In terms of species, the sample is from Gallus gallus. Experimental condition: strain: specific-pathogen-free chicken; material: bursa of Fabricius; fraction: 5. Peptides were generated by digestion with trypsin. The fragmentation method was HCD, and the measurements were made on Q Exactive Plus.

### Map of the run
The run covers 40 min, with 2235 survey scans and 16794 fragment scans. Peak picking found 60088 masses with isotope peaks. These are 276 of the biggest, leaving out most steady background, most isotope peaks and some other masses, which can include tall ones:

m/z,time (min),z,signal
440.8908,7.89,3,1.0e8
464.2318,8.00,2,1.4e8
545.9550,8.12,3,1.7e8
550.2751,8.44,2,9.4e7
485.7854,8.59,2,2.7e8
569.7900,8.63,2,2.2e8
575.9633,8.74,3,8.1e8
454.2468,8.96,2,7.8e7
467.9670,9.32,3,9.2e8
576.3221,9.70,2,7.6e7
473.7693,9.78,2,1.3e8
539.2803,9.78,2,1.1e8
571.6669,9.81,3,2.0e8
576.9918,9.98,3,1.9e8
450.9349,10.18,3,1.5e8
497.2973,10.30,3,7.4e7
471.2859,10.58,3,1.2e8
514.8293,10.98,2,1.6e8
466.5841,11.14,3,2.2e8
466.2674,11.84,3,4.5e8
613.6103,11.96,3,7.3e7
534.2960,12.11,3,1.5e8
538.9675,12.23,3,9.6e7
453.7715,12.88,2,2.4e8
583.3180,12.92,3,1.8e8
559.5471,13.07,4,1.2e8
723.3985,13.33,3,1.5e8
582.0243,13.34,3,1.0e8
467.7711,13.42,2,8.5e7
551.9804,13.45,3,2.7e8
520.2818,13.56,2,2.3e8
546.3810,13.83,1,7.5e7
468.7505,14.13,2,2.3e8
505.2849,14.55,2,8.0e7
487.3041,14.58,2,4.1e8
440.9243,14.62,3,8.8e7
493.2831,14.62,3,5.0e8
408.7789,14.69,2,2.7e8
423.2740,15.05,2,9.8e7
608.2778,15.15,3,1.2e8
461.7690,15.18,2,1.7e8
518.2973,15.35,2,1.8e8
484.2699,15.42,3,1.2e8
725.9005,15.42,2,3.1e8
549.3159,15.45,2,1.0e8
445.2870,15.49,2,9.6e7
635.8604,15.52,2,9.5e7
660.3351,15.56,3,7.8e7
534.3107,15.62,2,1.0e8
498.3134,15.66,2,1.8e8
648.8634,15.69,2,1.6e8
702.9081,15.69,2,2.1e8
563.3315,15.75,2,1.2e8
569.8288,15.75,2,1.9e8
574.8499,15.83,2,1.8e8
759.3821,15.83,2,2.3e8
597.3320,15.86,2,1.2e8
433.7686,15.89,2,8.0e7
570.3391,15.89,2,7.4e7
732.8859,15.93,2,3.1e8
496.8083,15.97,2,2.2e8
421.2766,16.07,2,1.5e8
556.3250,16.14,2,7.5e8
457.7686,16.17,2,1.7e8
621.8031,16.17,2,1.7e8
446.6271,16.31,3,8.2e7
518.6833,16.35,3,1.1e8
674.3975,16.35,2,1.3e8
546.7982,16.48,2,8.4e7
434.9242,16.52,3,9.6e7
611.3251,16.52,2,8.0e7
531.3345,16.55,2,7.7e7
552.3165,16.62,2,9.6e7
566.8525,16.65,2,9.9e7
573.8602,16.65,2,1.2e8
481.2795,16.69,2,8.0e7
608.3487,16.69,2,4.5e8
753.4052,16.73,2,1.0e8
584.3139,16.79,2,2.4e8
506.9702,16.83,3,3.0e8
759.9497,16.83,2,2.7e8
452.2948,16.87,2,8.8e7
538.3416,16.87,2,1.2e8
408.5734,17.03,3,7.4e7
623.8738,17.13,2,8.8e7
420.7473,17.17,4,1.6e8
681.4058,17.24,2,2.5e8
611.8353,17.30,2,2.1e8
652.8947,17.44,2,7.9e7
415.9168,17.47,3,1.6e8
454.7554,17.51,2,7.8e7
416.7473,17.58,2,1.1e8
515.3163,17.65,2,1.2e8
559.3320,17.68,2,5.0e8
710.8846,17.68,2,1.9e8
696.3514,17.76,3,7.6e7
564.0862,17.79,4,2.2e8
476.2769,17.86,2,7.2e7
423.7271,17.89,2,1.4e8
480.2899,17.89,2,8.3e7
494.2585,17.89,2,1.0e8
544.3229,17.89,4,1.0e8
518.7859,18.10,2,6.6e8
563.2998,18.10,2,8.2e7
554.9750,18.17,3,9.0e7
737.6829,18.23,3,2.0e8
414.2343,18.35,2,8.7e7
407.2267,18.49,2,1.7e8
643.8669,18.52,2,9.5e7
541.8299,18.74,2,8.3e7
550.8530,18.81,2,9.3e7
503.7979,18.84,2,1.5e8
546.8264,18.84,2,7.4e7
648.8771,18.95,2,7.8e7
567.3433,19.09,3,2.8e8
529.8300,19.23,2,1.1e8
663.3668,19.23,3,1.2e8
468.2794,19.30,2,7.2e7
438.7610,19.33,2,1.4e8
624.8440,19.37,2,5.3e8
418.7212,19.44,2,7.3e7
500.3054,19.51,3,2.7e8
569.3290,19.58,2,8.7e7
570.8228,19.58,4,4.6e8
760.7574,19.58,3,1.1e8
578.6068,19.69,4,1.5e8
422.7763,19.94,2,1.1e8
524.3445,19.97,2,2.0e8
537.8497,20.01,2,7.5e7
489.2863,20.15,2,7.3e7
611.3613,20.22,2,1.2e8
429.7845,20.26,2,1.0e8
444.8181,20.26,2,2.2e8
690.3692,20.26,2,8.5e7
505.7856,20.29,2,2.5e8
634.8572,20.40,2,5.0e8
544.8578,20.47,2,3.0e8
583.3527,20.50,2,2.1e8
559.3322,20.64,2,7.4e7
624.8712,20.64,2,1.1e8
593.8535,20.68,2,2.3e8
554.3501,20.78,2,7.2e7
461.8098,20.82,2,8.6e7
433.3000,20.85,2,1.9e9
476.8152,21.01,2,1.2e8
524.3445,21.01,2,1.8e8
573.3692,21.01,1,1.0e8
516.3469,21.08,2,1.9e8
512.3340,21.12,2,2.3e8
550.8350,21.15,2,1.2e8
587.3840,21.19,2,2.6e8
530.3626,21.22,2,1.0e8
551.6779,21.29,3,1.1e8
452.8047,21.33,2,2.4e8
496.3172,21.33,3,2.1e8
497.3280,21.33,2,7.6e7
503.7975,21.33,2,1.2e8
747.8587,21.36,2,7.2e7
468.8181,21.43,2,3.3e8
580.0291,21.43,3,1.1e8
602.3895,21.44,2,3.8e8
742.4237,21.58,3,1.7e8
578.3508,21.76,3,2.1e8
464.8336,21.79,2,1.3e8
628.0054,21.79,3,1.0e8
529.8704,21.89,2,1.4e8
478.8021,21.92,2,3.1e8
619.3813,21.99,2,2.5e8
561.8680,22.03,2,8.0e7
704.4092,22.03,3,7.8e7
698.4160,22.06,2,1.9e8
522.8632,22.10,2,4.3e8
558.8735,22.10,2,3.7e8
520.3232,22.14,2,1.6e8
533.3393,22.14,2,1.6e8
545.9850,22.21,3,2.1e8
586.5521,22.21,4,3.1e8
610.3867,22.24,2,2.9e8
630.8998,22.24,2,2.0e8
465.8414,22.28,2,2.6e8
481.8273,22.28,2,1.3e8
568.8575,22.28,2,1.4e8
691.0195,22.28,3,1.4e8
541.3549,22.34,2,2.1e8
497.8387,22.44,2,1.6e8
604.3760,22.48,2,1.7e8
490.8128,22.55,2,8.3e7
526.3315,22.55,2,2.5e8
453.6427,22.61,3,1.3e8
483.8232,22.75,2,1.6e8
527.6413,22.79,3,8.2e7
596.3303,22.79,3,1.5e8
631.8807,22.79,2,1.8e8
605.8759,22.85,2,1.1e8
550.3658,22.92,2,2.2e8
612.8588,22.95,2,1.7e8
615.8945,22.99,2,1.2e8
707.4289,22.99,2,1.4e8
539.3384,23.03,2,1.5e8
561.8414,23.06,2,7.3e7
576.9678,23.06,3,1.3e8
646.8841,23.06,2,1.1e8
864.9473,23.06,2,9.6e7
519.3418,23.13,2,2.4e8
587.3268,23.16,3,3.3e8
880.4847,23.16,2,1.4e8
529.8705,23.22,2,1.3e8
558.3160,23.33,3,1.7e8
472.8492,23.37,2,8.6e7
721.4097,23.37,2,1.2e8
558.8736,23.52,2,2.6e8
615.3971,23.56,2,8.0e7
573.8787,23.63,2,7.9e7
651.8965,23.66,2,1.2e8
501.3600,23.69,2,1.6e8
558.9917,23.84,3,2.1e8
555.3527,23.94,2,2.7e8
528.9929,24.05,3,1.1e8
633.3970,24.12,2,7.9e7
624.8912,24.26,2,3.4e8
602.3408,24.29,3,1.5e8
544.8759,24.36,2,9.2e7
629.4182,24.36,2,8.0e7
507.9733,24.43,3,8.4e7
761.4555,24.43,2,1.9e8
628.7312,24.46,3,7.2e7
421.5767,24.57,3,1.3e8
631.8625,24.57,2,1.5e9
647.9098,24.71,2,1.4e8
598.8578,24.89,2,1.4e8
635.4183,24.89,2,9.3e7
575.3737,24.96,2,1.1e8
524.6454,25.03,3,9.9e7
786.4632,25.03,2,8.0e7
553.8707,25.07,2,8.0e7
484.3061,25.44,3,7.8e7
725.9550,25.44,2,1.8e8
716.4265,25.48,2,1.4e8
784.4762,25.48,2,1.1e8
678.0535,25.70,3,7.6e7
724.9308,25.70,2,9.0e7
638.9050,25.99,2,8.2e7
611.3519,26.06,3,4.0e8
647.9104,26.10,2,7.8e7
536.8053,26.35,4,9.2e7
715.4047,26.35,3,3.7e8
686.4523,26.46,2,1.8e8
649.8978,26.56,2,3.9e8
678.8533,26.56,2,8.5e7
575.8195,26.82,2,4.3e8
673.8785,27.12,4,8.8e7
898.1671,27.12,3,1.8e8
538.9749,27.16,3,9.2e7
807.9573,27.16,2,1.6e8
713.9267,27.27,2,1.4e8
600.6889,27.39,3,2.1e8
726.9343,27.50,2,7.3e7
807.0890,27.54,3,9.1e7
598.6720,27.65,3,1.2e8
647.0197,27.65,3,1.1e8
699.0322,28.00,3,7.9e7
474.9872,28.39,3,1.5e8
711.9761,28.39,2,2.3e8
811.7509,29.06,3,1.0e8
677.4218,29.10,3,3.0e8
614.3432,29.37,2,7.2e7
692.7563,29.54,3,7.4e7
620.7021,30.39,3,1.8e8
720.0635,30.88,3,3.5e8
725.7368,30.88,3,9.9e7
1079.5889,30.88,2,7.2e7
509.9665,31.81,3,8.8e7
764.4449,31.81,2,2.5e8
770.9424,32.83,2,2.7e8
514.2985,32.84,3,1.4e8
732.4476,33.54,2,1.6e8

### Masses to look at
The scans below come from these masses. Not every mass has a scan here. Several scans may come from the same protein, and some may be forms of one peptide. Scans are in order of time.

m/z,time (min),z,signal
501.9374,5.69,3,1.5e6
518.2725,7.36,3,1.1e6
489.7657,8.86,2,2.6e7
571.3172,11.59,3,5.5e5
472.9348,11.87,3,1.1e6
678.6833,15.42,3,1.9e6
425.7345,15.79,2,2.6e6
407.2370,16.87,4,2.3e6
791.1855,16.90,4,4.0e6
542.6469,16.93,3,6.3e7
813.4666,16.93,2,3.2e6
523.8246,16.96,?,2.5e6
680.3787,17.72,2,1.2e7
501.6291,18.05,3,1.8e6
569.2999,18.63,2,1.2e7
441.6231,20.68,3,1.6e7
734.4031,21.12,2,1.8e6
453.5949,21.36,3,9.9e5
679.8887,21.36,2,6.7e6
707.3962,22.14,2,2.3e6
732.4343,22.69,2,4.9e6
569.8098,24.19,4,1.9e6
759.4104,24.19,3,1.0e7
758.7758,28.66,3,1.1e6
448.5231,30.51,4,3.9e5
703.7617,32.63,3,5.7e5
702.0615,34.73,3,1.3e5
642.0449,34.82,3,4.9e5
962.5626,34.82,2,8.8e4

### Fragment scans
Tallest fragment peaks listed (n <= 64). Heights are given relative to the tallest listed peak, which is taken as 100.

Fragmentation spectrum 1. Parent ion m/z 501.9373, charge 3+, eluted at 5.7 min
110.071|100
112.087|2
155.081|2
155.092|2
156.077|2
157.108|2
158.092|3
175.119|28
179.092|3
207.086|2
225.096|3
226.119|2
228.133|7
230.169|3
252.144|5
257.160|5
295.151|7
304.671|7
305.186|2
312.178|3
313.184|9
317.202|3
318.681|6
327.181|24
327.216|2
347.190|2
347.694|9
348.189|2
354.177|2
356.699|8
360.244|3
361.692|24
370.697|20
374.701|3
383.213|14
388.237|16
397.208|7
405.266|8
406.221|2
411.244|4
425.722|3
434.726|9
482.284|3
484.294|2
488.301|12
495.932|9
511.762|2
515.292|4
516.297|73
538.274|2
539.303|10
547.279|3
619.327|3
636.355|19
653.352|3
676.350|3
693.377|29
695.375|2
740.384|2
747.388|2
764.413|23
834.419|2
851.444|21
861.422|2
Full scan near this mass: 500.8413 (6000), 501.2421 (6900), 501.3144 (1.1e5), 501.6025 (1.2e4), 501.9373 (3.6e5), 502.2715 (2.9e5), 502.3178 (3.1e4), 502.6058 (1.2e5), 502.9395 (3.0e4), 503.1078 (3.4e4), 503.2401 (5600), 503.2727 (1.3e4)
Peak annotations:
Imm-H: 110.071
Imm-R-NH3: 112.087
int(GP): 155.081
y1-H2O: 157.108
y1-NH3: 158.092
y1: 175.119
int(HS-H2O): 207.086
int(HS): 225.096
int(AGP): 226.119
int(GAV): 228.133
whole tag: 230.169
y2-NH3: 295.151
y2: 312.178
b1: 317.202
y6²⁺: 318.681
b4²⁺: 327.181
y7²⁺: 347.190
a2: 360.244
b5-H2O²⁺: 361.692
b5²⁺: 370.697
b2: 388.237
b6-H2O²⁺: 397.208
y3: 411.244
b7-H2O²⁺: 425.722
b7²⁺: 434.726
y4: 482.284
a3: 488.301
precursor-H2O³⁺: 495.932
b9²⁺: 511.762
b3: 516.297
b10-H2O²⁺: 538.274
y5: 539.303
b10²⁺: 547.279
y6-NH3: 619.327
y6: 636.355
b4: 653.352
y7-NH3: 676.350
y7: 693.377
b5: 740.384
y8-NH3: 747.388
y8: 764.413
y9-NH3: 834.419
y9: 851.444
Hits:
#1 [TMT6plex]-SAQHSAGPGAVHR (75%)

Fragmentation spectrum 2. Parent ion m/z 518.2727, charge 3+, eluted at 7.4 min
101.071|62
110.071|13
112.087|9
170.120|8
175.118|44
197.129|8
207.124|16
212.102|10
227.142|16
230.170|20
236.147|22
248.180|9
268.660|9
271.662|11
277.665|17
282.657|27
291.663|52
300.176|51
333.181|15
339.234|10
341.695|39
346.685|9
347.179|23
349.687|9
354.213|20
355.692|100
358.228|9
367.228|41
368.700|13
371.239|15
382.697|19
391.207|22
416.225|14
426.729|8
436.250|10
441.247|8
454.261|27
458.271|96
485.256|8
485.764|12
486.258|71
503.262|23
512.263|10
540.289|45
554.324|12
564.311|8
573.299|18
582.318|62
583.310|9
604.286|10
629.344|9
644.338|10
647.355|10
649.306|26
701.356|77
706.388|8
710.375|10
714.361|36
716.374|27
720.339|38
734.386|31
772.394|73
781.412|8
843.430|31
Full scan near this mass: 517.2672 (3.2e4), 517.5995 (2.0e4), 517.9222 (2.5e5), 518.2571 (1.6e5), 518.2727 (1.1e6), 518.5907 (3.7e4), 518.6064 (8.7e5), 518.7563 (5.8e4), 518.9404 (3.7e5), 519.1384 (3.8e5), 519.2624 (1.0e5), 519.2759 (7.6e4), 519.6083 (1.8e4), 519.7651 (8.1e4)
Peak annotations:
Imm-Q: 101.071
Imm-H: 110.071
Imm-R-NH3: 112.087
y1: 175.118
int(PV): 197.129
whole tag: 230.170
b3-H2O²⁺: 282.657
b3²⁺: 291.663
a1: 339.234
b4-H2O²⁺: 346.685
b4-NH3²⁺: 347.179
y3-NH3: 354.213
b4²⁺: 355.692
b1: 367.228
y3: 371.239
b5-NH3²⁺: 382.697
b5²⁺: 391.207
b6²⁺: 426.729
b2-H2O: 436.250
y4-NH3: 441.247
b2: 454.261
y4: 458.271
precursor-H2O³⁺: 512.263
a3: 554.324
b3-H2O: 564.311
y5: 573.299
b3: 582.318
y6: 644.338
y7: 701.356
b4: 710.375
y8: 772.394
b5: 781.412
y9: 843.430
Hits:
#1 [TMT6plex]-HSQQAAGADSPVR (99%)
Source protein: TBC1 domain family member 1 (TBC1D1, A0A8V0YRV2)

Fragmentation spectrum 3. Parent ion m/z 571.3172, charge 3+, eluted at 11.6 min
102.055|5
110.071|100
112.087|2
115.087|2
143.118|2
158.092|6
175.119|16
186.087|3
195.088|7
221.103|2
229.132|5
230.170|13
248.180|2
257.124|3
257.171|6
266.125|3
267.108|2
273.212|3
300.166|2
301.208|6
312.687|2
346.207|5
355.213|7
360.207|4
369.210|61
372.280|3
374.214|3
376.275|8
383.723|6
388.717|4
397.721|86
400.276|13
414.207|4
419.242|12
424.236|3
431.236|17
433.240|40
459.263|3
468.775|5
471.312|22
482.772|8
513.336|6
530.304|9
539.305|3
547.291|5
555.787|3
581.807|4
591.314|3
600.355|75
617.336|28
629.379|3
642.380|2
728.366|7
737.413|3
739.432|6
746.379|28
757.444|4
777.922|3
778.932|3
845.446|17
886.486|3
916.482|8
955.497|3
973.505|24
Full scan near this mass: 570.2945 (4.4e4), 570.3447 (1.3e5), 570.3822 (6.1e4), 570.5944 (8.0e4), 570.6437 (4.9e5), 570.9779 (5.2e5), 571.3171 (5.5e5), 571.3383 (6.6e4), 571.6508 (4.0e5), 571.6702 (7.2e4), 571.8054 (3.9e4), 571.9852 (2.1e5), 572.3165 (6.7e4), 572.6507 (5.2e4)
Peak annotations:
Imm-E: 102.055
Imm-H: 110.071
whole tag: 230.170
y2²⁺: 257.171
y3-H2O²⁺: 312.687
y1: 376.275
y2: 513.336
b4: 629.379
y3: 642.380
y4: 739.432
b5: 757.444
b6: 886.486
y6: 955.497
b7: 973.505
Hits:
#1 [TMT6plex]-LTQGQESPEHK[TMT6plex] (98%)
Source protein: Nesprin-1/3 spectrin repeats region domain-containing protein (A0A8V0XMZ4)

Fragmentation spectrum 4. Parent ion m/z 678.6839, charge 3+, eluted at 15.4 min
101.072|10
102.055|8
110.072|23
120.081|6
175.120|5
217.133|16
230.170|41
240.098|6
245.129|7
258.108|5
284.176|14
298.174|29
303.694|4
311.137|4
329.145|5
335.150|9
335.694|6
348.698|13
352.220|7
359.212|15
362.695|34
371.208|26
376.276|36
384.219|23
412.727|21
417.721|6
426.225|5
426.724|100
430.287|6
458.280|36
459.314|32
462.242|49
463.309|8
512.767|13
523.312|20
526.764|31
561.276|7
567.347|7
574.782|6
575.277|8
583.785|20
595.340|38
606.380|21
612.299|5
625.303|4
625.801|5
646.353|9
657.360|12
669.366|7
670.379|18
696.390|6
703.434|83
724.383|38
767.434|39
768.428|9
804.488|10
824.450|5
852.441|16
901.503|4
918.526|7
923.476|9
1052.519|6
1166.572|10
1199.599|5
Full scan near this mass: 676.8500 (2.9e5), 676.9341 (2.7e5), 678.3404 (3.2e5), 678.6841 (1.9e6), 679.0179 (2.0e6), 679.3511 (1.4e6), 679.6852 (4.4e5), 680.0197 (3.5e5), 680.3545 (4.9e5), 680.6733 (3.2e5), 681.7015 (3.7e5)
Peak annotations:
Imm-Q: 101.072
Imm-E: 102.055
Imm-H: 110.072
Imm-F: 120.081
int(PF-CO): 217.133
whole tag: 230.170
int(EQ-H2O): 240.098
int(PF): 245.129
int(EQ): 258.108
b3²⁺: 298.174
y3-CH4SO²⁺: 303.694
int(EQA-H2O): 311.137
int(EQA): 329.145
y3²⁺: 335.694
y4-CH4SO²⁺: 352.220
b1: 359.212
b4²⁺: 362.695
y1: 376.276
y4²⁺: 384.219
b5-H2O²⁺: 417.721
b5²⁺: 426.724
a2: 430.287
b2: 458.280
y2-CH4SO: 459.314
b6²⁺: 462.242
y2: 523.312
b7²⁺: 526.764
a3: 567.347
b8-H2O²⁺: 574.782
b8-NH3²⁺: 575.277
b8²⁺: 583.785
b3: 595.340
y3-CH4SO: 606.380
b9-H2O²⁺: 625.303
b9-NH3²⁺: 625.801
y3: 670.379
a4: 696.390
y4-CH4SO: 703.434
b4: 724.383
y4: 767.434
a5: 824.450
b5: 852.441
y6-CH4SO: 918.526
b6: 923.476
b7: 1052.519
b8: 1166.572
Hits:
#1 [TMT6plex]-EVHEQAENTPFM[Oxidation]K[TMT6plex] (99%)
Source protein: Heme oxygenase 1 (HMOX1, P14791)

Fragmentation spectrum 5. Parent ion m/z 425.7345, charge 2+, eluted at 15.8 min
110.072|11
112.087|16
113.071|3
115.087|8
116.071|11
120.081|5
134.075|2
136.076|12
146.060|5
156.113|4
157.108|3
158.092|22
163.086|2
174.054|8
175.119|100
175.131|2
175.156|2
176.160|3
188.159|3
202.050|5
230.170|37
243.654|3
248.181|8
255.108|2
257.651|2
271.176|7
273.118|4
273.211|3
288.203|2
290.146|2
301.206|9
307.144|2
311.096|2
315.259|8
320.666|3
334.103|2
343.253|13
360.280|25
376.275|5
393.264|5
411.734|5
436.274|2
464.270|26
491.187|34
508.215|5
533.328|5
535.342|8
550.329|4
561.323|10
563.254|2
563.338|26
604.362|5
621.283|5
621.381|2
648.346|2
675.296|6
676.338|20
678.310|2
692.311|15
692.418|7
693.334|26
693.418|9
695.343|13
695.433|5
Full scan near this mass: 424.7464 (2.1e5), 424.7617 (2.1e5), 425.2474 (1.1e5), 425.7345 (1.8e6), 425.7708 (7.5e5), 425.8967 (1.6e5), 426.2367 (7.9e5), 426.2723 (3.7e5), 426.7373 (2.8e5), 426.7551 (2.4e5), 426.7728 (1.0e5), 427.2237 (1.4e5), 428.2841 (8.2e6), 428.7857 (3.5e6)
Peak annotations: none
Hits: no reliable match

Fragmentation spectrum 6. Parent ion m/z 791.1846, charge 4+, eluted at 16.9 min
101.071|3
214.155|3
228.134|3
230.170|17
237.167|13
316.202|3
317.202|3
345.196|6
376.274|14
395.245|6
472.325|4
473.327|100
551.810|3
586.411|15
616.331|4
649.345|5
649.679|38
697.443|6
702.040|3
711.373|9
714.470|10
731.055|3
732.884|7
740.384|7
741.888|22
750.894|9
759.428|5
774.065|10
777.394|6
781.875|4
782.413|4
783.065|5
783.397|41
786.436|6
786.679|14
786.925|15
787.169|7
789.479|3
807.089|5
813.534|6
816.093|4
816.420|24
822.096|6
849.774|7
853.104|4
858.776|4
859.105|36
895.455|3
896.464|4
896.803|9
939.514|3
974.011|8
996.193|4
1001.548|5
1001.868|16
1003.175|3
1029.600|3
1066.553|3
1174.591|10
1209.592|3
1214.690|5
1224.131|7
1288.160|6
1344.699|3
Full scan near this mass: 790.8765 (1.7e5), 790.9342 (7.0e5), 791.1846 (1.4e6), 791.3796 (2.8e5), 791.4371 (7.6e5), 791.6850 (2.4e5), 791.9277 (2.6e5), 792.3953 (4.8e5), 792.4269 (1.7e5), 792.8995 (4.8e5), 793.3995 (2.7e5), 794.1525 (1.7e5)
Peak annotations:
Imm-Q: 101.071
int(VQ): 228.134
whole tag: 230.170
y2²⁺: 237.167
a1: 317.202
b1: 345.196
y1: 376.274
b3²⁺: 395.245
y2: 473.327
b6²⁺: 551.810
y3: 586.411
b7²⁺: 616.331
b11³⁺: 649.679
y4-NH3: 697.443
b13³⁺: 711.373
y4: 714.470
b14³⁺: 740.384
b15³⁺: 783.397
precursor-H2O⁴⁺: 786.436
precursor-NH3⁴⁺: 786.679
precursor-NH3⁴⁺ 13C: 786.925
precursor-NH3⁴⁺ 13C2: 787.169
b3: 789.479
y5: 813.534
b16³⁺: 816.420
b17³⁺: 859.105
b18³⁺: 896.803
y19³⁺: 939.514
b11²⁺: 974.011
b13²⁺: 1066.553
b15²⁺: 1174.591
y9: 1214.690
b16²⁺: 1224.131
b17²⁺: 1288.160
b18²⁺: 1344.699
Hits:
#1 [TMT6plex]-DSK[TMT6plex]PSEENK[TMT6plex]EN[Deamidated]GQSEVQLPK[TMT6plex] via the M+1 peak (80%)
#2 [TMT6plex]-DSK[TMT6plex]PSEEN[Deamidated]K[TMT6plex]ENGQSEVQLPK[TMT6plex] via the M+1 peak (10%)
Source protein: Selenocysteine-specific elongation factor (EEFSEC, A0A3Q3AKC4)

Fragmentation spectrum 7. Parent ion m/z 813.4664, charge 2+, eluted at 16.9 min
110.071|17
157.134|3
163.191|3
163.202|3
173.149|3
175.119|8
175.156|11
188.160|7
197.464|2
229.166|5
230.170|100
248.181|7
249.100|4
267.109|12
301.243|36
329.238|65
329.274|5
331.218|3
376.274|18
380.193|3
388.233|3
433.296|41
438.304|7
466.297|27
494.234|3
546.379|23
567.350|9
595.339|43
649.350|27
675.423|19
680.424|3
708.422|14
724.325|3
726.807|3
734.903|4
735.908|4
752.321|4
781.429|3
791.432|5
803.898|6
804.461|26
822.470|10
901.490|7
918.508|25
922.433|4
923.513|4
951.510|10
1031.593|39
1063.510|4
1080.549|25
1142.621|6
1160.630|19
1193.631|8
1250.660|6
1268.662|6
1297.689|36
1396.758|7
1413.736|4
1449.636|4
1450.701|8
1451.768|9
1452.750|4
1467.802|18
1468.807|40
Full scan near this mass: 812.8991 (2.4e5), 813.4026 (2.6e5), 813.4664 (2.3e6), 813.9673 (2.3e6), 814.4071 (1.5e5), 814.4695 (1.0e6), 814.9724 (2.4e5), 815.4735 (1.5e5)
Peak annotations:
Imm-H: 110.071
whole tag: 230.170
int(HE): 267.109
a1: 301.243
b1: 329.238
y1: 376.274
int(HEL): 380.193
y2: 433.296
a2: 438.304
b2: 466.297
int(HELN): 494.234
y3: 546.379
a3: 567.350
b3: 595.339
y9²⁺: 649.350
y4: 675.423
a4: 680.424
b4: 708.422
y5: 804.461
b5: 822.470
y6-NH3: 901.490
y6: 918.508
a6: 923.513
b6: 951.510
y7: 1031.593
b7-NH3: 1063.510
b7: 1080.549
y8-H2O: 1142.621
y8: 1160.630
b8: 1193.631
b9: 1250.660
y9: 1297.689
Hits:
#1 [TMT6plex]-VHELNEEIGK[TMT6plex] (99%)
Source protein: LUC7 like 2, pre-mRNA splicing factor (LUC7L2, Q5ZLW7)

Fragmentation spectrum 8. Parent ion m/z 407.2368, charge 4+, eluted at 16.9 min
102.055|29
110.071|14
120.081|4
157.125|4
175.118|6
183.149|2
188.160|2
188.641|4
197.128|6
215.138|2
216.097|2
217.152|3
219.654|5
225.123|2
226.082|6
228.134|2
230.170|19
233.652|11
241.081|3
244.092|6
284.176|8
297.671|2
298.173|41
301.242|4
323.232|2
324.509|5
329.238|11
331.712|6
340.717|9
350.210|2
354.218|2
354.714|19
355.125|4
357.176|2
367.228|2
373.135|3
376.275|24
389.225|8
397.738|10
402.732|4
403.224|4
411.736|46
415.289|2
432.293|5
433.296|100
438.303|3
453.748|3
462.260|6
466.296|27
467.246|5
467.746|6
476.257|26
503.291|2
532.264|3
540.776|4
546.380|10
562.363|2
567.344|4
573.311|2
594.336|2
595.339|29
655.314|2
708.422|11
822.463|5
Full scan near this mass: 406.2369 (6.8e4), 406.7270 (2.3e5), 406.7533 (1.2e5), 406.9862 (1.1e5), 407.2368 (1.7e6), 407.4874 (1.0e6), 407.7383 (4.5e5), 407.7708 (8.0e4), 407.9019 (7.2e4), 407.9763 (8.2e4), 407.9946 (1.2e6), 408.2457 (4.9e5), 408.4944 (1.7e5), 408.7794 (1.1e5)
The same neutral mass as scan 7, at another charge and at about the same time. Recurring here: that scan's b1, b2, b3, b4, b5, y1, y2 and y3.
Peak annotations:
Imm-E: 102.055
Imm-H: 110.071
y1²⁺: 188.641
int(NE-CO): 216.097
y2²⁺: 217.152
int(NE-H2O): 226.082
int(LN): 228.134
whole tag: 230.170
b2²⁺: 233.652
int(NE): 244.092
b3²⁺: 298.173
a1: 301.242
b1: 329.238
b4²⁺: 354.714
int(NEE-H2O): 355.125
int(ELN): 357.176
int(NEE): 373.135
y1: 376.275
y5²⁺: 402.732
b5-NH3²⁺: 403.224
b5²⁺: 411.736
y2-H2O: 415.289
y2: 433.296
a2: 438.303
b2: 466.296
b6-NH3²⁺: 467.746
b6²⁺: 476.257
b7-NH3²⁺: 532.264
b7²⁺: 540.776
y3: 546.380
a3: 567.344
b3: 595.339
b4: 708.422
b5: 822.463
Hits:
#1 [TMT6plex]-VHELNEEIGK[TMT6plex] (99%)
Source protein: LUC7 like 2, pre-mRNA splicing factor (LUC7L2, Q5ZLW7)

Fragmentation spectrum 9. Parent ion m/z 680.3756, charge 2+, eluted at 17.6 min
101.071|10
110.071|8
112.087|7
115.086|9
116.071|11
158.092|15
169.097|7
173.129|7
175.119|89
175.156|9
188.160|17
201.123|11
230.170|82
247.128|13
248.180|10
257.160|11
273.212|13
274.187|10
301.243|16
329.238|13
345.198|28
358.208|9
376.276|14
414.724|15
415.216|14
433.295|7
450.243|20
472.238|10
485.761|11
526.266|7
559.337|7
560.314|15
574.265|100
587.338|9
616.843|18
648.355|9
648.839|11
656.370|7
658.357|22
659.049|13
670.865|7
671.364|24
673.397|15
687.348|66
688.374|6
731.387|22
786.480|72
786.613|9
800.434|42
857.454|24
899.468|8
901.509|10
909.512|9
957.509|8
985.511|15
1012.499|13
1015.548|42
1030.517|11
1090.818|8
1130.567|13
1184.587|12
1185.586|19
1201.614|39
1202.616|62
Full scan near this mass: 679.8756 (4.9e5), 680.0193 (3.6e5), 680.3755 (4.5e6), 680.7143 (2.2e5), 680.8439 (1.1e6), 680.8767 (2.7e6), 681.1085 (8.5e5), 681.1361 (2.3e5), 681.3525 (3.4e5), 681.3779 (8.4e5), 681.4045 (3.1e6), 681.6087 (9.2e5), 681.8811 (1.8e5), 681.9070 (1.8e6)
Peak annotations:
Imm-Q: 101.071
Imm-R-NH3: 112.087
y1-NH3: 158.092
int(TV-CO): 173.129
y1: 175.119
int(TV): 201.123
whole tag: 230.170
y2-NH3: 257.160
y2: 274.187
b1: 345.198
y3-NH3: 358.208
y5: 560.314
b3: 574.265
y6-NH3: 656.370
precursor-H2O²⁺: 671.364
y6: 673.397
b4: 687.348
y7: 786.480
b5: 800.434
b6: 857.454
y8: 901.509
b7: 985.511
y9: 1015.548
Hits:
#1 [TMT6plex]-DNDLIGQTVR (99%)
Source protein: Transcription elongation factor SPT5 (SUPT5H, Q5ZI08)

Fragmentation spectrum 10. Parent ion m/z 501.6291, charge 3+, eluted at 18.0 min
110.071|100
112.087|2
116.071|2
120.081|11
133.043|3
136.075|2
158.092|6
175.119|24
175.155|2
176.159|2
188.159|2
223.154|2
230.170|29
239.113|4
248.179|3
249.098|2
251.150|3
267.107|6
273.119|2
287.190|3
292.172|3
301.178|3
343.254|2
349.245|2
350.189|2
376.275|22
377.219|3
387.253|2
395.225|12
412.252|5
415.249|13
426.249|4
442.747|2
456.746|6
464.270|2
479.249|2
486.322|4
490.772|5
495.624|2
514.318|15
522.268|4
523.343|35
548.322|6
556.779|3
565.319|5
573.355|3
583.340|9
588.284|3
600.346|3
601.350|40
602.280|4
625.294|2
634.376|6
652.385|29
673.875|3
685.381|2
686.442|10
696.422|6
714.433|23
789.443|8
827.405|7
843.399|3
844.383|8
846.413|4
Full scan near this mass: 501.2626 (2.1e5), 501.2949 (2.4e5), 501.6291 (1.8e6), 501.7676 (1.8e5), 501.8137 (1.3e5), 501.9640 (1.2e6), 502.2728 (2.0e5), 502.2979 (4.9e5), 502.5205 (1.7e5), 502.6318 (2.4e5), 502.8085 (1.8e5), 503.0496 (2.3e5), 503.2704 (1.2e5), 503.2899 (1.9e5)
Peak annotations:
Imm-H: 110.071
Imm-F: 120.081
int(LH-CO): 223.154
whole tag: 230.170
int(HE-CO): 239.113
int(HE-H2O): 249.098
int(LH): 251.150
int(HE): 267.107
b1: 287.190
y1: 376.275
a2: 387.253
y4²⁺: 395.225
b2: 415.249
b6²⁺: 426.249
a3: 486.322
b7²⁺: 490.772
precursor-H2O³⁺: 495.624
b3: 514.318
y2: 523.343
a4: 573.355
b4-H2O: 583.340
b4: 601.350
y3-H2O: 634.376
y3: 652.385
a5: 686.442
b5-H2O: 696.422
b5: 714.433
y4: 789.443
Hits:
#1 [TMT6plex]-GQVSLHEFK[TMT6plex] (99%)
Source protein: Heme oxygenase 1 (HMOX1, P14791)

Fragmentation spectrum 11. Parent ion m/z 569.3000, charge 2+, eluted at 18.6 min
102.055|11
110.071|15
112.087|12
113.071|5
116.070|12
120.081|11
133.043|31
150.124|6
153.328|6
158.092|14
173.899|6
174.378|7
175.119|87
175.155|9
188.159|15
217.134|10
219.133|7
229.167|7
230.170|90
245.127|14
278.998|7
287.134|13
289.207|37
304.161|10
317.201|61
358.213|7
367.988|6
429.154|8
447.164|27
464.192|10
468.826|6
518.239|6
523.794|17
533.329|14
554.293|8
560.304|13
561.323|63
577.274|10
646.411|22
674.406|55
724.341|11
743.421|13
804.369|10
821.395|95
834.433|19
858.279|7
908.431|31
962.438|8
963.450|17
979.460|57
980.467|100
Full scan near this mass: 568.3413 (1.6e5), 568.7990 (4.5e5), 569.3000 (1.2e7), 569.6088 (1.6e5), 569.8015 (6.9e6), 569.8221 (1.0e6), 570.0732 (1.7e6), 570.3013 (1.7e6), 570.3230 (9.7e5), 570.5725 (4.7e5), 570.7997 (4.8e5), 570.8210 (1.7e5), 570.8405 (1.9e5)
Peak annotations:
Imm-E: 102.055
Imm-R-NH3: 112.087
Imm-F: 120.081
Imm-C(cam): 133.043
y1-NH3: 158.092
y1: 175.119
int(PF-CO): 217.134
whole tag: 230.170
int(PF): 245.127
y2-NH3: 287.134
a1: 289.207
y2: 304.161
b1: 317.201
int(PFL): 358.213
y3-NH3: 447.164
y3: 464.192
int(PFLC[Carbamidomethyl]): 518.239
a3: 533.329
b3: 561.323
y4: 577.274
a4: 646.411
b4: 674.406
y5: 724.341
y6-NH3: 804.369
y6: 821.395
b5: 834.433
Hits:
#1 [TMT6plex]-SPFLC[Carbamidomethyl]ER (99%)
Source protein: Thioredoxin domain-containing protein 9 (TXNDC9, A0A8V0YVE0)

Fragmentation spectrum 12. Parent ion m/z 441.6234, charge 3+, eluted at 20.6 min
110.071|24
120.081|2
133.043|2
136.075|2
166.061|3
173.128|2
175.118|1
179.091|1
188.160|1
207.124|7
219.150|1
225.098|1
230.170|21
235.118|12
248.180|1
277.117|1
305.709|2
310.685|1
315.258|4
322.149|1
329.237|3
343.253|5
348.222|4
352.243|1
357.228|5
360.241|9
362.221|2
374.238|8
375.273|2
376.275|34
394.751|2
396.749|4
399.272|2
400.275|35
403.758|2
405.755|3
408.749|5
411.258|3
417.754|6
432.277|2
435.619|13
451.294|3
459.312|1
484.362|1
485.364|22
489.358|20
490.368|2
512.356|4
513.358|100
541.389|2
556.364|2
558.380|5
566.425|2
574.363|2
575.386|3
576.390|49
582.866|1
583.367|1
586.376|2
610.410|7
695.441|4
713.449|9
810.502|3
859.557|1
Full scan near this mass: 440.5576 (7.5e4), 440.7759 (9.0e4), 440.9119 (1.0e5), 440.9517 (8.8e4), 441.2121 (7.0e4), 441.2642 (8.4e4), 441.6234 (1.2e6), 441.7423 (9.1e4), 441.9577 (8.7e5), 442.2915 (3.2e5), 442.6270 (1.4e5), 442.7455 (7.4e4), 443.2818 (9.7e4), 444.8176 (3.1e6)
Peak annotations:
Imm-H: 110.071
int(PH-CO): 207.124
int(HS): 225.098
whole tag: 230.170
int(PH): 235.118
a1: 315.258
int(PHS): 322.149
b1: 343.253
y4-H2O²⁺: 348.222
y4²⁺: 357.228
b5²⁺: 374.238
y1: 376.275
y5-H2O²⁺: 396.749
b2: 400.275
y5²⁺: 405.755
b6-H2O²⁺: 408.749
b6²⁺: 417.754
precursor-H2O³⁺: 435.619
a3: 485.364
y2: 489.358
b3: 513.358
y3-H2O: 558.380
y3: 576.390
b4: 610.410
y4-H2O: 695.441
y4: 713.449
y5: 810.502
Hits:
#1 [TMT6plex]-IGLPHSIK[TMT6plex] (99%)
Source protein: RNA-binding protein 39 (RBM23, E1BRU3)

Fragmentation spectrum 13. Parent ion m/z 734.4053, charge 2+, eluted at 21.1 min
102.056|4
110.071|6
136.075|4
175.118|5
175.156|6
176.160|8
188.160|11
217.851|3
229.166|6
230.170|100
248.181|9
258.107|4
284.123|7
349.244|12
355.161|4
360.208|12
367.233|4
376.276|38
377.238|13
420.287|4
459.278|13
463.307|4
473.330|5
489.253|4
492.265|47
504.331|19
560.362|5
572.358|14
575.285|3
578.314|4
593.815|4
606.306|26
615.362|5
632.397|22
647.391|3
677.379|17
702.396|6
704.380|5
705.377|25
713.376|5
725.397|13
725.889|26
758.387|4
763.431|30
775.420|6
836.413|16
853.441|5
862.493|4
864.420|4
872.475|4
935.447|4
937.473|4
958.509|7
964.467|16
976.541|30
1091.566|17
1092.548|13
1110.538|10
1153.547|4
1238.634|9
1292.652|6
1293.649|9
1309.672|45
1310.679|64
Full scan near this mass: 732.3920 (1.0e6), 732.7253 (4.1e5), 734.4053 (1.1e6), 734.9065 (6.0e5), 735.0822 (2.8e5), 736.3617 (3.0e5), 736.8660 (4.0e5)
Peak annotations:
whole tag: 230.170
a1: 349.244
y1: 376.276
b1: 377.238
b2: 492.265
y2: 504.331
a3: 578.314
b3: 606.306
y3-NH3: 615.362
y3: 632.397
a4: 677.379
b4: 705.377
precursor-H2O²⁺: 725.397
precursor-NH3²⁺: 725.889
y4: 763.431
b5: 836.413
y5: 862.493
b6: 964.467
y6: 976.541
y7: 1091.566
b7: 1092.548
Hits:
#1 [TMT6plex]-FDNVMQQK[TMT6plex] (99%)
Source protein: Cathepsin D (CTSD, Q05744)

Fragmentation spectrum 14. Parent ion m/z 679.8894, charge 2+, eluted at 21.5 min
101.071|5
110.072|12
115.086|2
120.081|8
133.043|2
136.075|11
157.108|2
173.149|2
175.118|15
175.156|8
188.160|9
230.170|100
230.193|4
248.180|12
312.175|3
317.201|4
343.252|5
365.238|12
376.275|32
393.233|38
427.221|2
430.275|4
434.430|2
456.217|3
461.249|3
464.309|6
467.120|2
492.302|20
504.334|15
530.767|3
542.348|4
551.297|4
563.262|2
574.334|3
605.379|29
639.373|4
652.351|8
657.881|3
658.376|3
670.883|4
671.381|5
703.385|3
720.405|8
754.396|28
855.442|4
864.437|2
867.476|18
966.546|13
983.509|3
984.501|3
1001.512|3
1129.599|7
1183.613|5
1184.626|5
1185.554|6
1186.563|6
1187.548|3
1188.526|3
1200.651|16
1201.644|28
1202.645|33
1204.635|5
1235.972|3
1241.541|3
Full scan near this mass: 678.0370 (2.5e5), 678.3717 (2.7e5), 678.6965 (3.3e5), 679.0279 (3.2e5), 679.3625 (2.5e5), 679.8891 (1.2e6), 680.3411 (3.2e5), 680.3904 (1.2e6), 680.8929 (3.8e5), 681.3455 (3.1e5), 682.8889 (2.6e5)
Peak annotations:
Imm-Q: 101.071
Imm-F: 120.081
Imm-Y: 136.075
whole tag: 230.170
a1: 365.238
y1: 376.275
b1: 393.233
a2: 464.309
b2: 492.302
y2: 504.334
y3: 605.379
b3: 639.373
precursor-H2O²⁺: 670.883
precursor-NH3²⁺: 671.381
y4-NH3: 703.385
y4: 720.405
b4: 754.396
b5: 855.442
y5: 867.476
y6: 966.546
b6: 983.509
Hits:
#1 [TMT6plex]-YVFDTQK[TMT6plex] (99%)
Source protein: Selenocysteine-specific elongation factor (EEFSEC, A0A3Q3AKC4)

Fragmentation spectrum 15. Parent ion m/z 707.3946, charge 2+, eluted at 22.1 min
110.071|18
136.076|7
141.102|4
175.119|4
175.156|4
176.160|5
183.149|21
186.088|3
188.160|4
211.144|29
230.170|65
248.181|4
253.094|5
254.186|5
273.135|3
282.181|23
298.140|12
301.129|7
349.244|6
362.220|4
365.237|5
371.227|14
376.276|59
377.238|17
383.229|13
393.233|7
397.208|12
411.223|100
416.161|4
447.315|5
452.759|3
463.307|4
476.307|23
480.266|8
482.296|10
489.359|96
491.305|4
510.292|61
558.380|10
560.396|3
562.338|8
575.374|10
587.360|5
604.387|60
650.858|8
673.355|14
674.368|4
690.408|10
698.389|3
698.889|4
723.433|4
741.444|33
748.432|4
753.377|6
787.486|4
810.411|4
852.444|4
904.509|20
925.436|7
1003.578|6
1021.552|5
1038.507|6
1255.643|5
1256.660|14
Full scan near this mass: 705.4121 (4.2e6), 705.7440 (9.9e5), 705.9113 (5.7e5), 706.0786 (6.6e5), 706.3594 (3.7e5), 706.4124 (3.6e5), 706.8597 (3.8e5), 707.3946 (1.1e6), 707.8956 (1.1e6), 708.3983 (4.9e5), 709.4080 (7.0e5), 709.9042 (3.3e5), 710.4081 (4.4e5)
Peak annotations:
Imm-Y: 136.076
whole tag: 230.170
a1: 365.237
y1: 376.276
b1: 393.233
b2: 480.266
y2: 491.305
y3: 562.338
precursor-H2O²⁺: 698.389
precursor-H2O²⁺ 13C: 698.889
b4: 753.377
b5: 852.444
y7: 1021.552
b7: 1038.507
Hits:
#1 [TMT6plex]-YSWSVADK[TMT6plex] (90%)
Source protein: Spermatid perinuclear RNA-binding protein (STRBP, Q5ZIL4)

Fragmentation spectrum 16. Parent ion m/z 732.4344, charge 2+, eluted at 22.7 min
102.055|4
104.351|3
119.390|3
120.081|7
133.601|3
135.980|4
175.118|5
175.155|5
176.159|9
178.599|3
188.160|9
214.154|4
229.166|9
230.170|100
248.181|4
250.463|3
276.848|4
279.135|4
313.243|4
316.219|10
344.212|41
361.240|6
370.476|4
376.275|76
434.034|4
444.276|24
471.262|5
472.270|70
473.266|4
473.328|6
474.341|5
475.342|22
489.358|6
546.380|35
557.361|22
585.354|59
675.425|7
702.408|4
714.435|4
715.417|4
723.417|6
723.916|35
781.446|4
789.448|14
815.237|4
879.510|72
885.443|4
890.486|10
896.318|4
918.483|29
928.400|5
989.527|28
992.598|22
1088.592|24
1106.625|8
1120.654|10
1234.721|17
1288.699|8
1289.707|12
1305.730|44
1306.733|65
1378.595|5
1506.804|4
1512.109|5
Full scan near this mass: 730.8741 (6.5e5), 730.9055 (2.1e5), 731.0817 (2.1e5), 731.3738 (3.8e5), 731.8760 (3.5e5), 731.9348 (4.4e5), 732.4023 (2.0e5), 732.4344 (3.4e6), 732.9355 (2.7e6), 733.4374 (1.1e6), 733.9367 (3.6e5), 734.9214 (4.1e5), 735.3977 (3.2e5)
Peak annotations:
Imm-E: 102.055
Imm-F: 120.081
whole tag: 230.170
a1: 316.219
b1: 344.212
y1: 376.275
a2: 444.276
b2: 472.270
y2: 475.342
y3: 546.380
a3: 557.361
b3: 585.354
y4: 675.425
y5-H2O: 714.435
y5-NH3: 715.417
precursor-NH3²⁺: 723.916
b5: 789.448
y6: 879.510
a6: 890.486
b6: 918.483
b7: 989.527
y7: 992.598
b8: 1088.592
y8: 1120.654
Hits:
#1 [TMT6plex]-NQIFGEAVK[TMT6plex] (99%)
Source protein: Cathepsin D (CTSD, Q05744)

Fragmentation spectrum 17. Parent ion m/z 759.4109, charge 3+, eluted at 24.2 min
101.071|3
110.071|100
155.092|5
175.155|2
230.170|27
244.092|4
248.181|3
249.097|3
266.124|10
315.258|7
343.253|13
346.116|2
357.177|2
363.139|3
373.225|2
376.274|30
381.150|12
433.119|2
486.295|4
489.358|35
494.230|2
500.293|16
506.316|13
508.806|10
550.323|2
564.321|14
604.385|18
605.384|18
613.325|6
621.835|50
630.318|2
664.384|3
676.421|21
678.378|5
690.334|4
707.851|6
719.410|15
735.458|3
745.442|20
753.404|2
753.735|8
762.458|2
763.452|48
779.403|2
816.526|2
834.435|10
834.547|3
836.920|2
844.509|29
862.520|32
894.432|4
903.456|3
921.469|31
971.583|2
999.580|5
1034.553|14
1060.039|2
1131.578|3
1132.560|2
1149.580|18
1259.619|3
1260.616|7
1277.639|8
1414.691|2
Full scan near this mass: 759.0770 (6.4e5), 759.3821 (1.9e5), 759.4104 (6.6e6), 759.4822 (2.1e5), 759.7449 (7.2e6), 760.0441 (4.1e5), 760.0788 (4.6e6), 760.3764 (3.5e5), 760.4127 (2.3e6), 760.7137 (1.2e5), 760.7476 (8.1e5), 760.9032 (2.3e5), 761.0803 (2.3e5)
Peak annotations:
Imm-Q: 101.071
Imm-H: 110.071
whole tag: 230.170
int(QD): 244.092
int(HQ): 266.124
a1: 315.258
b1: 343.253
int(QDL): 357.177
y1: 376.274
int(HQD): 381.150
int(SDDD): 433.119
y2: 489.358
int(HQDL): 494.230
b7²⁺: 500.293
b2: 506.316
b8²⁺: 564.321
y3: 604.385
b3: 605.384
b9-NH3²⁺: 613.325
b9²⁺: 621.835
y9-H2O²⁺: 630.318
b4: 676.421
b10²⁺: 678.378
y10²⁺: 707.851
y4: 719.410
a5: 735.458
b5-H2O: 745.442
precursor-H2O³⁺: 753.404
precursor-NH3³⁺: 753.735
b5: 763.452
b12²⁺: 779.403
y5: 834.435
b13²⁺: 836.920
b6-H2O: 844.509
b6: 862.520
b14²⁺: 894.432
y6-H2O: 903.456
y6: 921.469
a7: 971.583
b7: 999.580
y7: 1034.553
y8-H2O: 1131.578
y8-NH3: 1132.560
y8: 1149.580
y9-H2O: 1259.619
y9-NH3: 1260.616
y9: 1277.639
y10: 1414.691
Hits:
#1 [TMT6plex]-IYVASVHQDLSDDDIK[TMT6plex] (99%)
Source protein: Poly(U) binding splicing factor 60 (PUF60, A0A8V0XZS1)

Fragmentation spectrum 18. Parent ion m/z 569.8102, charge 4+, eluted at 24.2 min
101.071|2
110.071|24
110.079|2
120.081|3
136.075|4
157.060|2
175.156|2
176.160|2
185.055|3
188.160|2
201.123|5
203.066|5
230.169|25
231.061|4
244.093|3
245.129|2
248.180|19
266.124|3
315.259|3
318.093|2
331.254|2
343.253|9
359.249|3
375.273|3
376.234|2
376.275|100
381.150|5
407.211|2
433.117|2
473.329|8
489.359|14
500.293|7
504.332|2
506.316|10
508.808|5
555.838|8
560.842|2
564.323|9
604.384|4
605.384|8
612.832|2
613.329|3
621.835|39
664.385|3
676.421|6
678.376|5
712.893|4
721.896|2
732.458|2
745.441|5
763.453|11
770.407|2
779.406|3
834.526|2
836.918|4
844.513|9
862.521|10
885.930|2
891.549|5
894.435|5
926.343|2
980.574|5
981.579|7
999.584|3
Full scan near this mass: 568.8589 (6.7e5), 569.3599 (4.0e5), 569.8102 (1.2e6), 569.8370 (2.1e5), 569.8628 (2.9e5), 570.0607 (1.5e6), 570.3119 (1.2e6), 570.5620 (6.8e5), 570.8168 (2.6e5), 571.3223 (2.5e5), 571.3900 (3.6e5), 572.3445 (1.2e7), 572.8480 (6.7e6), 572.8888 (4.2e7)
Same neutral mass as scan 17, in a different charge state and at about the same time. The peaks in common include scan 17's b9²⁺, b10²⁺, b12²⁺, b13²⁺, b14²⁺, y1, y2 and y3.
Peak annotations:
Imm-Q: 101.071
Imm-H: 110.071
Imm-Y: 136.075
int(SD-H2O): 185.055
int(LS): 201.123
int(SD): 203.066
whole tag: 230.169
int(DD): 231.061
int(QD): 244.093
int(HQ): 266.124
a1: 315.259
int(SDD): 318.093
b1: 343.253
y1-NH3: 359.249
y1: 376.275
int(HQD): 381.150
int(SDDD): 433.117
y2: 489.359
b7²⁺: 500.293
b2: 506.316
b8²⁺: 564.323
y3: 604.384
b3: 605.384
b9-H2O²⁺: 612.832
b9-NH3²⁺: 613.329
b9²⁺: 621.835
b4: 676.421
b10²⁺: 678.376
b11-H2O²⁺: 712.893
b11²⁺: 721.896
b5-H2O: 745.441
b5: 763.453
b12-H2O²⁺: 770.407
b12²⁺: 779.406
a6: 834.526
b13²⁺: 836.918
b6-H2O: 844.513
b6: 862.521
b14²⁺: 894.435
b7: 999.584
Hits:
#1 [TMT6plex]-IYVASVHQDLSDDDIK[TMT6plex] (99%)
Source protein: Poly(U) binding splicing factor 60 (PUF60, A0A8V0XZS1)

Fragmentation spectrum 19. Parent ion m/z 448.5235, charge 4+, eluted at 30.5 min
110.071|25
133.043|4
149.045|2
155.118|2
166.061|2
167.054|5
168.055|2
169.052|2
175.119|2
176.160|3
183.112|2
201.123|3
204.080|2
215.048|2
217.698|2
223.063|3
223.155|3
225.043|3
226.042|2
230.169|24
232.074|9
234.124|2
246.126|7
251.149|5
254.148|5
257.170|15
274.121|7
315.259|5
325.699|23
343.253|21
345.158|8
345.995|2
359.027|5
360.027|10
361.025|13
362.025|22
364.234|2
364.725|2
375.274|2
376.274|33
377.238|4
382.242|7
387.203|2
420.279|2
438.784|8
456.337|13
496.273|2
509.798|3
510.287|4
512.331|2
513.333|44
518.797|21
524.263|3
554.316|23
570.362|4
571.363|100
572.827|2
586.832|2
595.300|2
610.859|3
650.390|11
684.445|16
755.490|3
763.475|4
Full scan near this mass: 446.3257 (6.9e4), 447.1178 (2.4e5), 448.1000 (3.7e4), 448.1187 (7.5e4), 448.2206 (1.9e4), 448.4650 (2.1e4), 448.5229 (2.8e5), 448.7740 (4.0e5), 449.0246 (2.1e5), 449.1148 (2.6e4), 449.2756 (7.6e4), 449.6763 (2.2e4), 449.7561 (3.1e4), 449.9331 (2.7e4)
Peak annotations:
Imm-H: 110.071
Imm-C(cam): 133.043
int(AC[Carbamidomethyl]-CO): 204.080
int(LH-CO): 223.155
whole tag: 230.169
int(AC[Carbamidomethyl]): 232.074
int(C[Carbamidomethyl]L-CO): 246.126
int(LH): 251.149
y2²⁺: 257.170
int(C[Carbamidomethyl]L): 274.121
a1: 315.259
y3²⁺: 325.699
b1: 343.253
int(IAC[Carbamidomethyl]): 345.158
int(LLH): 364.234
y1: 376.274
y4²⁺: 382.242
int(C[Carbamidomethyl]LL): 387.203
y5²⁺: 438.784
b2: 456.337
y6-NH3²⁺: 510.287
y2: 513.333
y6²⁺: 518.797
int(C[Carbamidomethyl]LLH): 524.263
y7²⁺: 554.316
b3: 571.363
y8²⁺: 610.859
y3: 650.390
b4: 684.445
b5: 755.490
y4: 763.475
Hits:
#1 [TMT6plex]-LLDIAC[Carbamidomethyl]LLHHK[TMT6plex] (99%)
Source protein: Cathepsin D (CTSD, Q05744)

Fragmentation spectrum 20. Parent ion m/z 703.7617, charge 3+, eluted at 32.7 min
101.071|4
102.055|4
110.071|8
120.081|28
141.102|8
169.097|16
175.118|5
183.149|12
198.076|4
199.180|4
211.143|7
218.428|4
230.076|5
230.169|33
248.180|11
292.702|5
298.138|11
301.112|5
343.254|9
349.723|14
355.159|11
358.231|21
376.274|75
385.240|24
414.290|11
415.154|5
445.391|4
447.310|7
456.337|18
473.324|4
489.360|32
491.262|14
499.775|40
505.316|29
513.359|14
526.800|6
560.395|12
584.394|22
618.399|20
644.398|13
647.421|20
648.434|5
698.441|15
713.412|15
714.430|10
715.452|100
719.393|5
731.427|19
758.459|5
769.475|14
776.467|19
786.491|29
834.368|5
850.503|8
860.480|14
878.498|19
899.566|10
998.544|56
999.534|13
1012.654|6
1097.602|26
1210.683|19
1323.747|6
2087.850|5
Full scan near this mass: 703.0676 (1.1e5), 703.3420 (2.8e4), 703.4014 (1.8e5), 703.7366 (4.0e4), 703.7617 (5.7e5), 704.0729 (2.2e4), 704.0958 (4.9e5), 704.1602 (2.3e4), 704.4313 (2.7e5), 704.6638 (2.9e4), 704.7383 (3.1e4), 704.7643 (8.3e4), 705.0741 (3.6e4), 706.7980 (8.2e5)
Peak annotations:
Imm-Q: 101.071
Imm-E: 102.055
int(AP-CO): 141.102
int(AP): 169.097
int(PL-CO): 183.149
int(PL): 211.143
int(ND): 230.076
whole tag: 230.169
int(AND): 301.112
b1: 343.254
y4²⁺: 358.231
y1: 376.274
y5-NH3²⁺: 385.240
int(NAND): 415.154
b2: 456.337
y2: 505.316
b3: 584.394
y3: 618.399
b4: 698.441
y4: 715.452
b5: 769.475
y5: 786.491
y6: 899.566
b7: 998.544
y7: 1012.654
b8: 1097.602
b9: 1210.683
Hits:
#1 [TMT6plex]-LIQNANDVLIAPLEK[TMT6plex] (99%)
Source protein: Rho GTPase-activating protein 42 (ARHGAP42, A0A8V0XSM3)
Apparently also in the isolation window: [TMT6plex]-IAVMSFPAEGVESAIK[TMT6plex], charge 3, m/z 703.07; its peaks: b2 414.290, y2 489.360, b3 513.359, y3 560.395, b4 644.398, b5 731.427, y5 776.467, b6 878.498

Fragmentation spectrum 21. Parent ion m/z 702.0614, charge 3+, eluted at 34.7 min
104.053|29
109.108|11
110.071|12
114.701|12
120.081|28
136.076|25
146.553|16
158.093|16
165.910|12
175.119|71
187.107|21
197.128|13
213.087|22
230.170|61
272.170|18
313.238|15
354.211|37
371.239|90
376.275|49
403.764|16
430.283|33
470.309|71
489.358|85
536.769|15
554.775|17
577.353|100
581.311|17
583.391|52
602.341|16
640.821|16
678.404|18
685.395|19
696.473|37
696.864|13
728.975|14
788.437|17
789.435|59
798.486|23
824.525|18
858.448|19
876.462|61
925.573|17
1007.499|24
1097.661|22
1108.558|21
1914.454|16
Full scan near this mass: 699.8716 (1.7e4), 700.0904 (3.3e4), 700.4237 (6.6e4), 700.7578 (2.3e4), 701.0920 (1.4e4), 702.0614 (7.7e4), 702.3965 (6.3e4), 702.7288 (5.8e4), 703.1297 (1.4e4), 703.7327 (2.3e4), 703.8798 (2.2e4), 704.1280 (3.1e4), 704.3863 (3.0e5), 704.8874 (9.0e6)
Peak annotations:
Imm-M: 104.053
Imm-F: 120.081
y1-NH3: 158.093
y1: 175.119
int(VP): 197.128
int(PD): 213.087
whole tag: 230.170
y3-NH3: 354.211
y3: 371.239
b2: 430.283
y4: 470.309
b3: 577.353
y5: 583.391
y6: 696.473
b5: 789.435
y7: 824.525
b6-H2O: 858.448
b6: 876.462
y8: 925.573
b7: 1007.499
y10: 1097.661
b8: 1108.558
Hits:
#1 [TMT6plex]-SLFPDSMTATQLLVPVR (99%)
Source protein: RNA-binding protein 39 (RBM23, E1BRU3)

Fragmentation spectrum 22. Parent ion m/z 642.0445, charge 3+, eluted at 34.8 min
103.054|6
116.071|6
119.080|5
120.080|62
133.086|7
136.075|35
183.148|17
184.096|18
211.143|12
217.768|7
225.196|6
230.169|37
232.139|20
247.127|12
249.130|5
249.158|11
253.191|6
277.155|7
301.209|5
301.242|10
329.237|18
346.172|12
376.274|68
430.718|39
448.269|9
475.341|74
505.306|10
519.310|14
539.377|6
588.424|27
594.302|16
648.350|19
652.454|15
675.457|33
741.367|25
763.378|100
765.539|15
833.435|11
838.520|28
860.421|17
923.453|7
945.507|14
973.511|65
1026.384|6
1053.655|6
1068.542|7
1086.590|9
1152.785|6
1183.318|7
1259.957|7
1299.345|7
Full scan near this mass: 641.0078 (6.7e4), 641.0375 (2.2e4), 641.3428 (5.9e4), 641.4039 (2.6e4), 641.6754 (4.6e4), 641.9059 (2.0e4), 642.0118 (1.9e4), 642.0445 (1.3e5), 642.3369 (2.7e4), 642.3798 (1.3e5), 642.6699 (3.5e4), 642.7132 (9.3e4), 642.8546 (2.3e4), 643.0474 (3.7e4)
Peak annotations:
Imm-F: 120.080
Imm-Y: 136.075
int(PI-CO): 183.148
int(PI): 211.143
whole tag: 230.169
int(IY-CO): 249.158
int(IY): 277.155
b1: 301.209
y1: 376.274
b2: 448.269
y2: 475.341
b3: 519.310
y3: 588.424
b4: 648.350
y4: 675.457
b5: 763.378
y5: 838.520
b6: 860.421
b7: 973.511
b8: 1086.590
Hits:
#1 [TMT6plex]-AFAEDPIIYSLVK[TMT6plex] (99%)
Source protein: FAT atypical cadherin 2 (FAT2, A0A8V0YP25)

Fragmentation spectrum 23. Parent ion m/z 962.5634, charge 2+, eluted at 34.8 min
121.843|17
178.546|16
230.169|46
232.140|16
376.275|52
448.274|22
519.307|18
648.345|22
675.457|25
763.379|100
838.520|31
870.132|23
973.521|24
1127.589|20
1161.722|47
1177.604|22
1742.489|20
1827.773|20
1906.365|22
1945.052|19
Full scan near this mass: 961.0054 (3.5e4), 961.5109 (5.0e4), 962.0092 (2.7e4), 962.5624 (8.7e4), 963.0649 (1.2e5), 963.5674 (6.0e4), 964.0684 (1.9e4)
The same neutral mass as scan 22, at another charge and at about the same time. The peaks in common include that scan's b2, b3, b4, b5, b7, y1, y4 and y5.
Peak annotations:
whole tag: 230.169
y1: 376.275
b2: 448.274
b3: 519.307
b4: 648.345
y4: 675.457
b5: 763.379
y5: 838.520
b7: 973.521
y8: 1161.722
Hits:
#1 [TMT6plex]-AFAEDPIIYSLVK[TMT6plex] (99%)
Source protein: FAT atypical cadherin 2 (FAT2, A0A8V0YP25)

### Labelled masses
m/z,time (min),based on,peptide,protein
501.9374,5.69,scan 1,[TMT6plex]-SAQHSAGPGAVHR (uncertain),-
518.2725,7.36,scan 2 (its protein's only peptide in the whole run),[TMT6plex]-HSQQAAGADSPVR,TBC1D1 (rests on one peptide)
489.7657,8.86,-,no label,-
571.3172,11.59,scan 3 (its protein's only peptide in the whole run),[TMT6plex]-LTQGQESPEHK[TMT6plex],Nesprin-1/3 spectrin repeats region domain-containing protein (A0A8V0XMZ4) (rests on one peptide)
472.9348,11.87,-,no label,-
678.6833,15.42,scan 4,[TMT6plex]-EVHEQAENTPFM[Oxidation]K[TMT6plex],HMOX1
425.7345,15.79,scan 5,no label,-
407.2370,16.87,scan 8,[TMT6plex]-VHELNEEIGK[TMT6plex],LUC7L2
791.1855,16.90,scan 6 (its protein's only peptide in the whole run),[TMT6plex]-DSK[TMT6plex]PSEENK[TMT6plex]EN[Deamidated]GQSEVQLPK[TMT6plex] via the M+1 peak (uncertain),EEFSEC (rests on one peptide)
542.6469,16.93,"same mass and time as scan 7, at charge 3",[TMT6plex]-VHELNEEIGK[TMT6plex],LUC7L2
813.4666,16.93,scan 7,[TMT6plex]-VHELNEEIGK[TMT6plex],LUC7L2
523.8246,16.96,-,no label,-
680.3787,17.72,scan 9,[TMT6plex]-DNDLIGQTVR,SUPT5H
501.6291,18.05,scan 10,[TMT6plex]-GQVSLHEFK[TMT6plex],HMOX1
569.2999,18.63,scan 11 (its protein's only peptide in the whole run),[TMT6plex]-SPFLC[Carbamidomethyl]ER,TXNDC9 (rests on one peptide)
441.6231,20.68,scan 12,[TMT6plex]-IGLPHSIK[TMT6plex],RBM23
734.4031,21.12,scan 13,[TMT6plex]-FDNVMQQK[TMT6plex],CTSD
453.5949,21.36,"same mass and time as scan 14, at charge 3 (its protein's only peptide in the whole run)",[TMT6plex]-YVFDTQK[TMT6plex],EEFSEC (rests on one peptide)
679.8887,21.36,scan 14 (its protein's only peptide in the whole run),[TMT6plex]-YVFDTQK[TMT6plex],EEFSEC (rests on one peptide)
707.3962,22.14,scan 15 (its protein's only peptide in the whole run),[TMT6plex]-YSWSVADK[TMT6plex],STRBP (rests on one peptide)
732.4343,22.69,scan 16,[TMT6plex]-NQIFGEAVK[TMT6plex],CTSD
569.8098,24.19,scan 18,[TMT6plex]-IYVASVHQDLSDDDIK[TMT6plex],PUF60
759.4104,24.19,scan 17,[TMT6plex]-IYVASVHQDLSDDDIK[TMT6plex],PUF60
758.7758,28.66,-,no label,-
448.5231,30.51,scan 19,[TMT6plex]-LLDIAC[Carbamidomethyl]LLHHK[TMT6plex],CTSD
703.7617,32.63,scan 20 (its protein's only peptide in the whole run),[TMT6plex]-LIQNANDVLIAPLEK[TMT6plex],ARHGAP42 (rests on one peptide)
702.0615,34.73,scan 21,[TMT6plex]-SLFPDSMTATQLLVPVR,RBM23
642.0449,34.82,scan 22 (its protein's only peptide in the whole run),[TMT6plex]-AFAEDPIIYSLVK[TMT6plex],FAT2 (rests on one peptide)
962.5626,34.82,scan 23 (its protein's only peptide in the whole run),[TMT6plex]-AFAEDPIIYSLVK[TMT6plex],FAT2 (rests on one peptide)

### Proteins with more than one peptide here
- Scans 4 and 10: 2 peptides of Heme oxygenase 1 (HMOX1, P14791). These scans cover residues 26-38 and 43-51 of its 296 residues.
- Scans 6 and 14: 2 peptides of Selenocysteine-specific elongation factor (EEFSEC, A0A3Q3AKC4). These scans cover residues 373-392 and 567-573 of its 578 residues.
- Scans 12 and 21: 2 peptides of RNA-binding protein 39 (RBM23, E1BRU3). These scans cover residues 112-119 and 505-521 of its 522 residues.
- Scans 13, 16 and 19: 3 peptides of Cathepsin D (CTSD, Q05744). These scans cover residues 111-121, 164-172 and 203-210 of its 398 residues.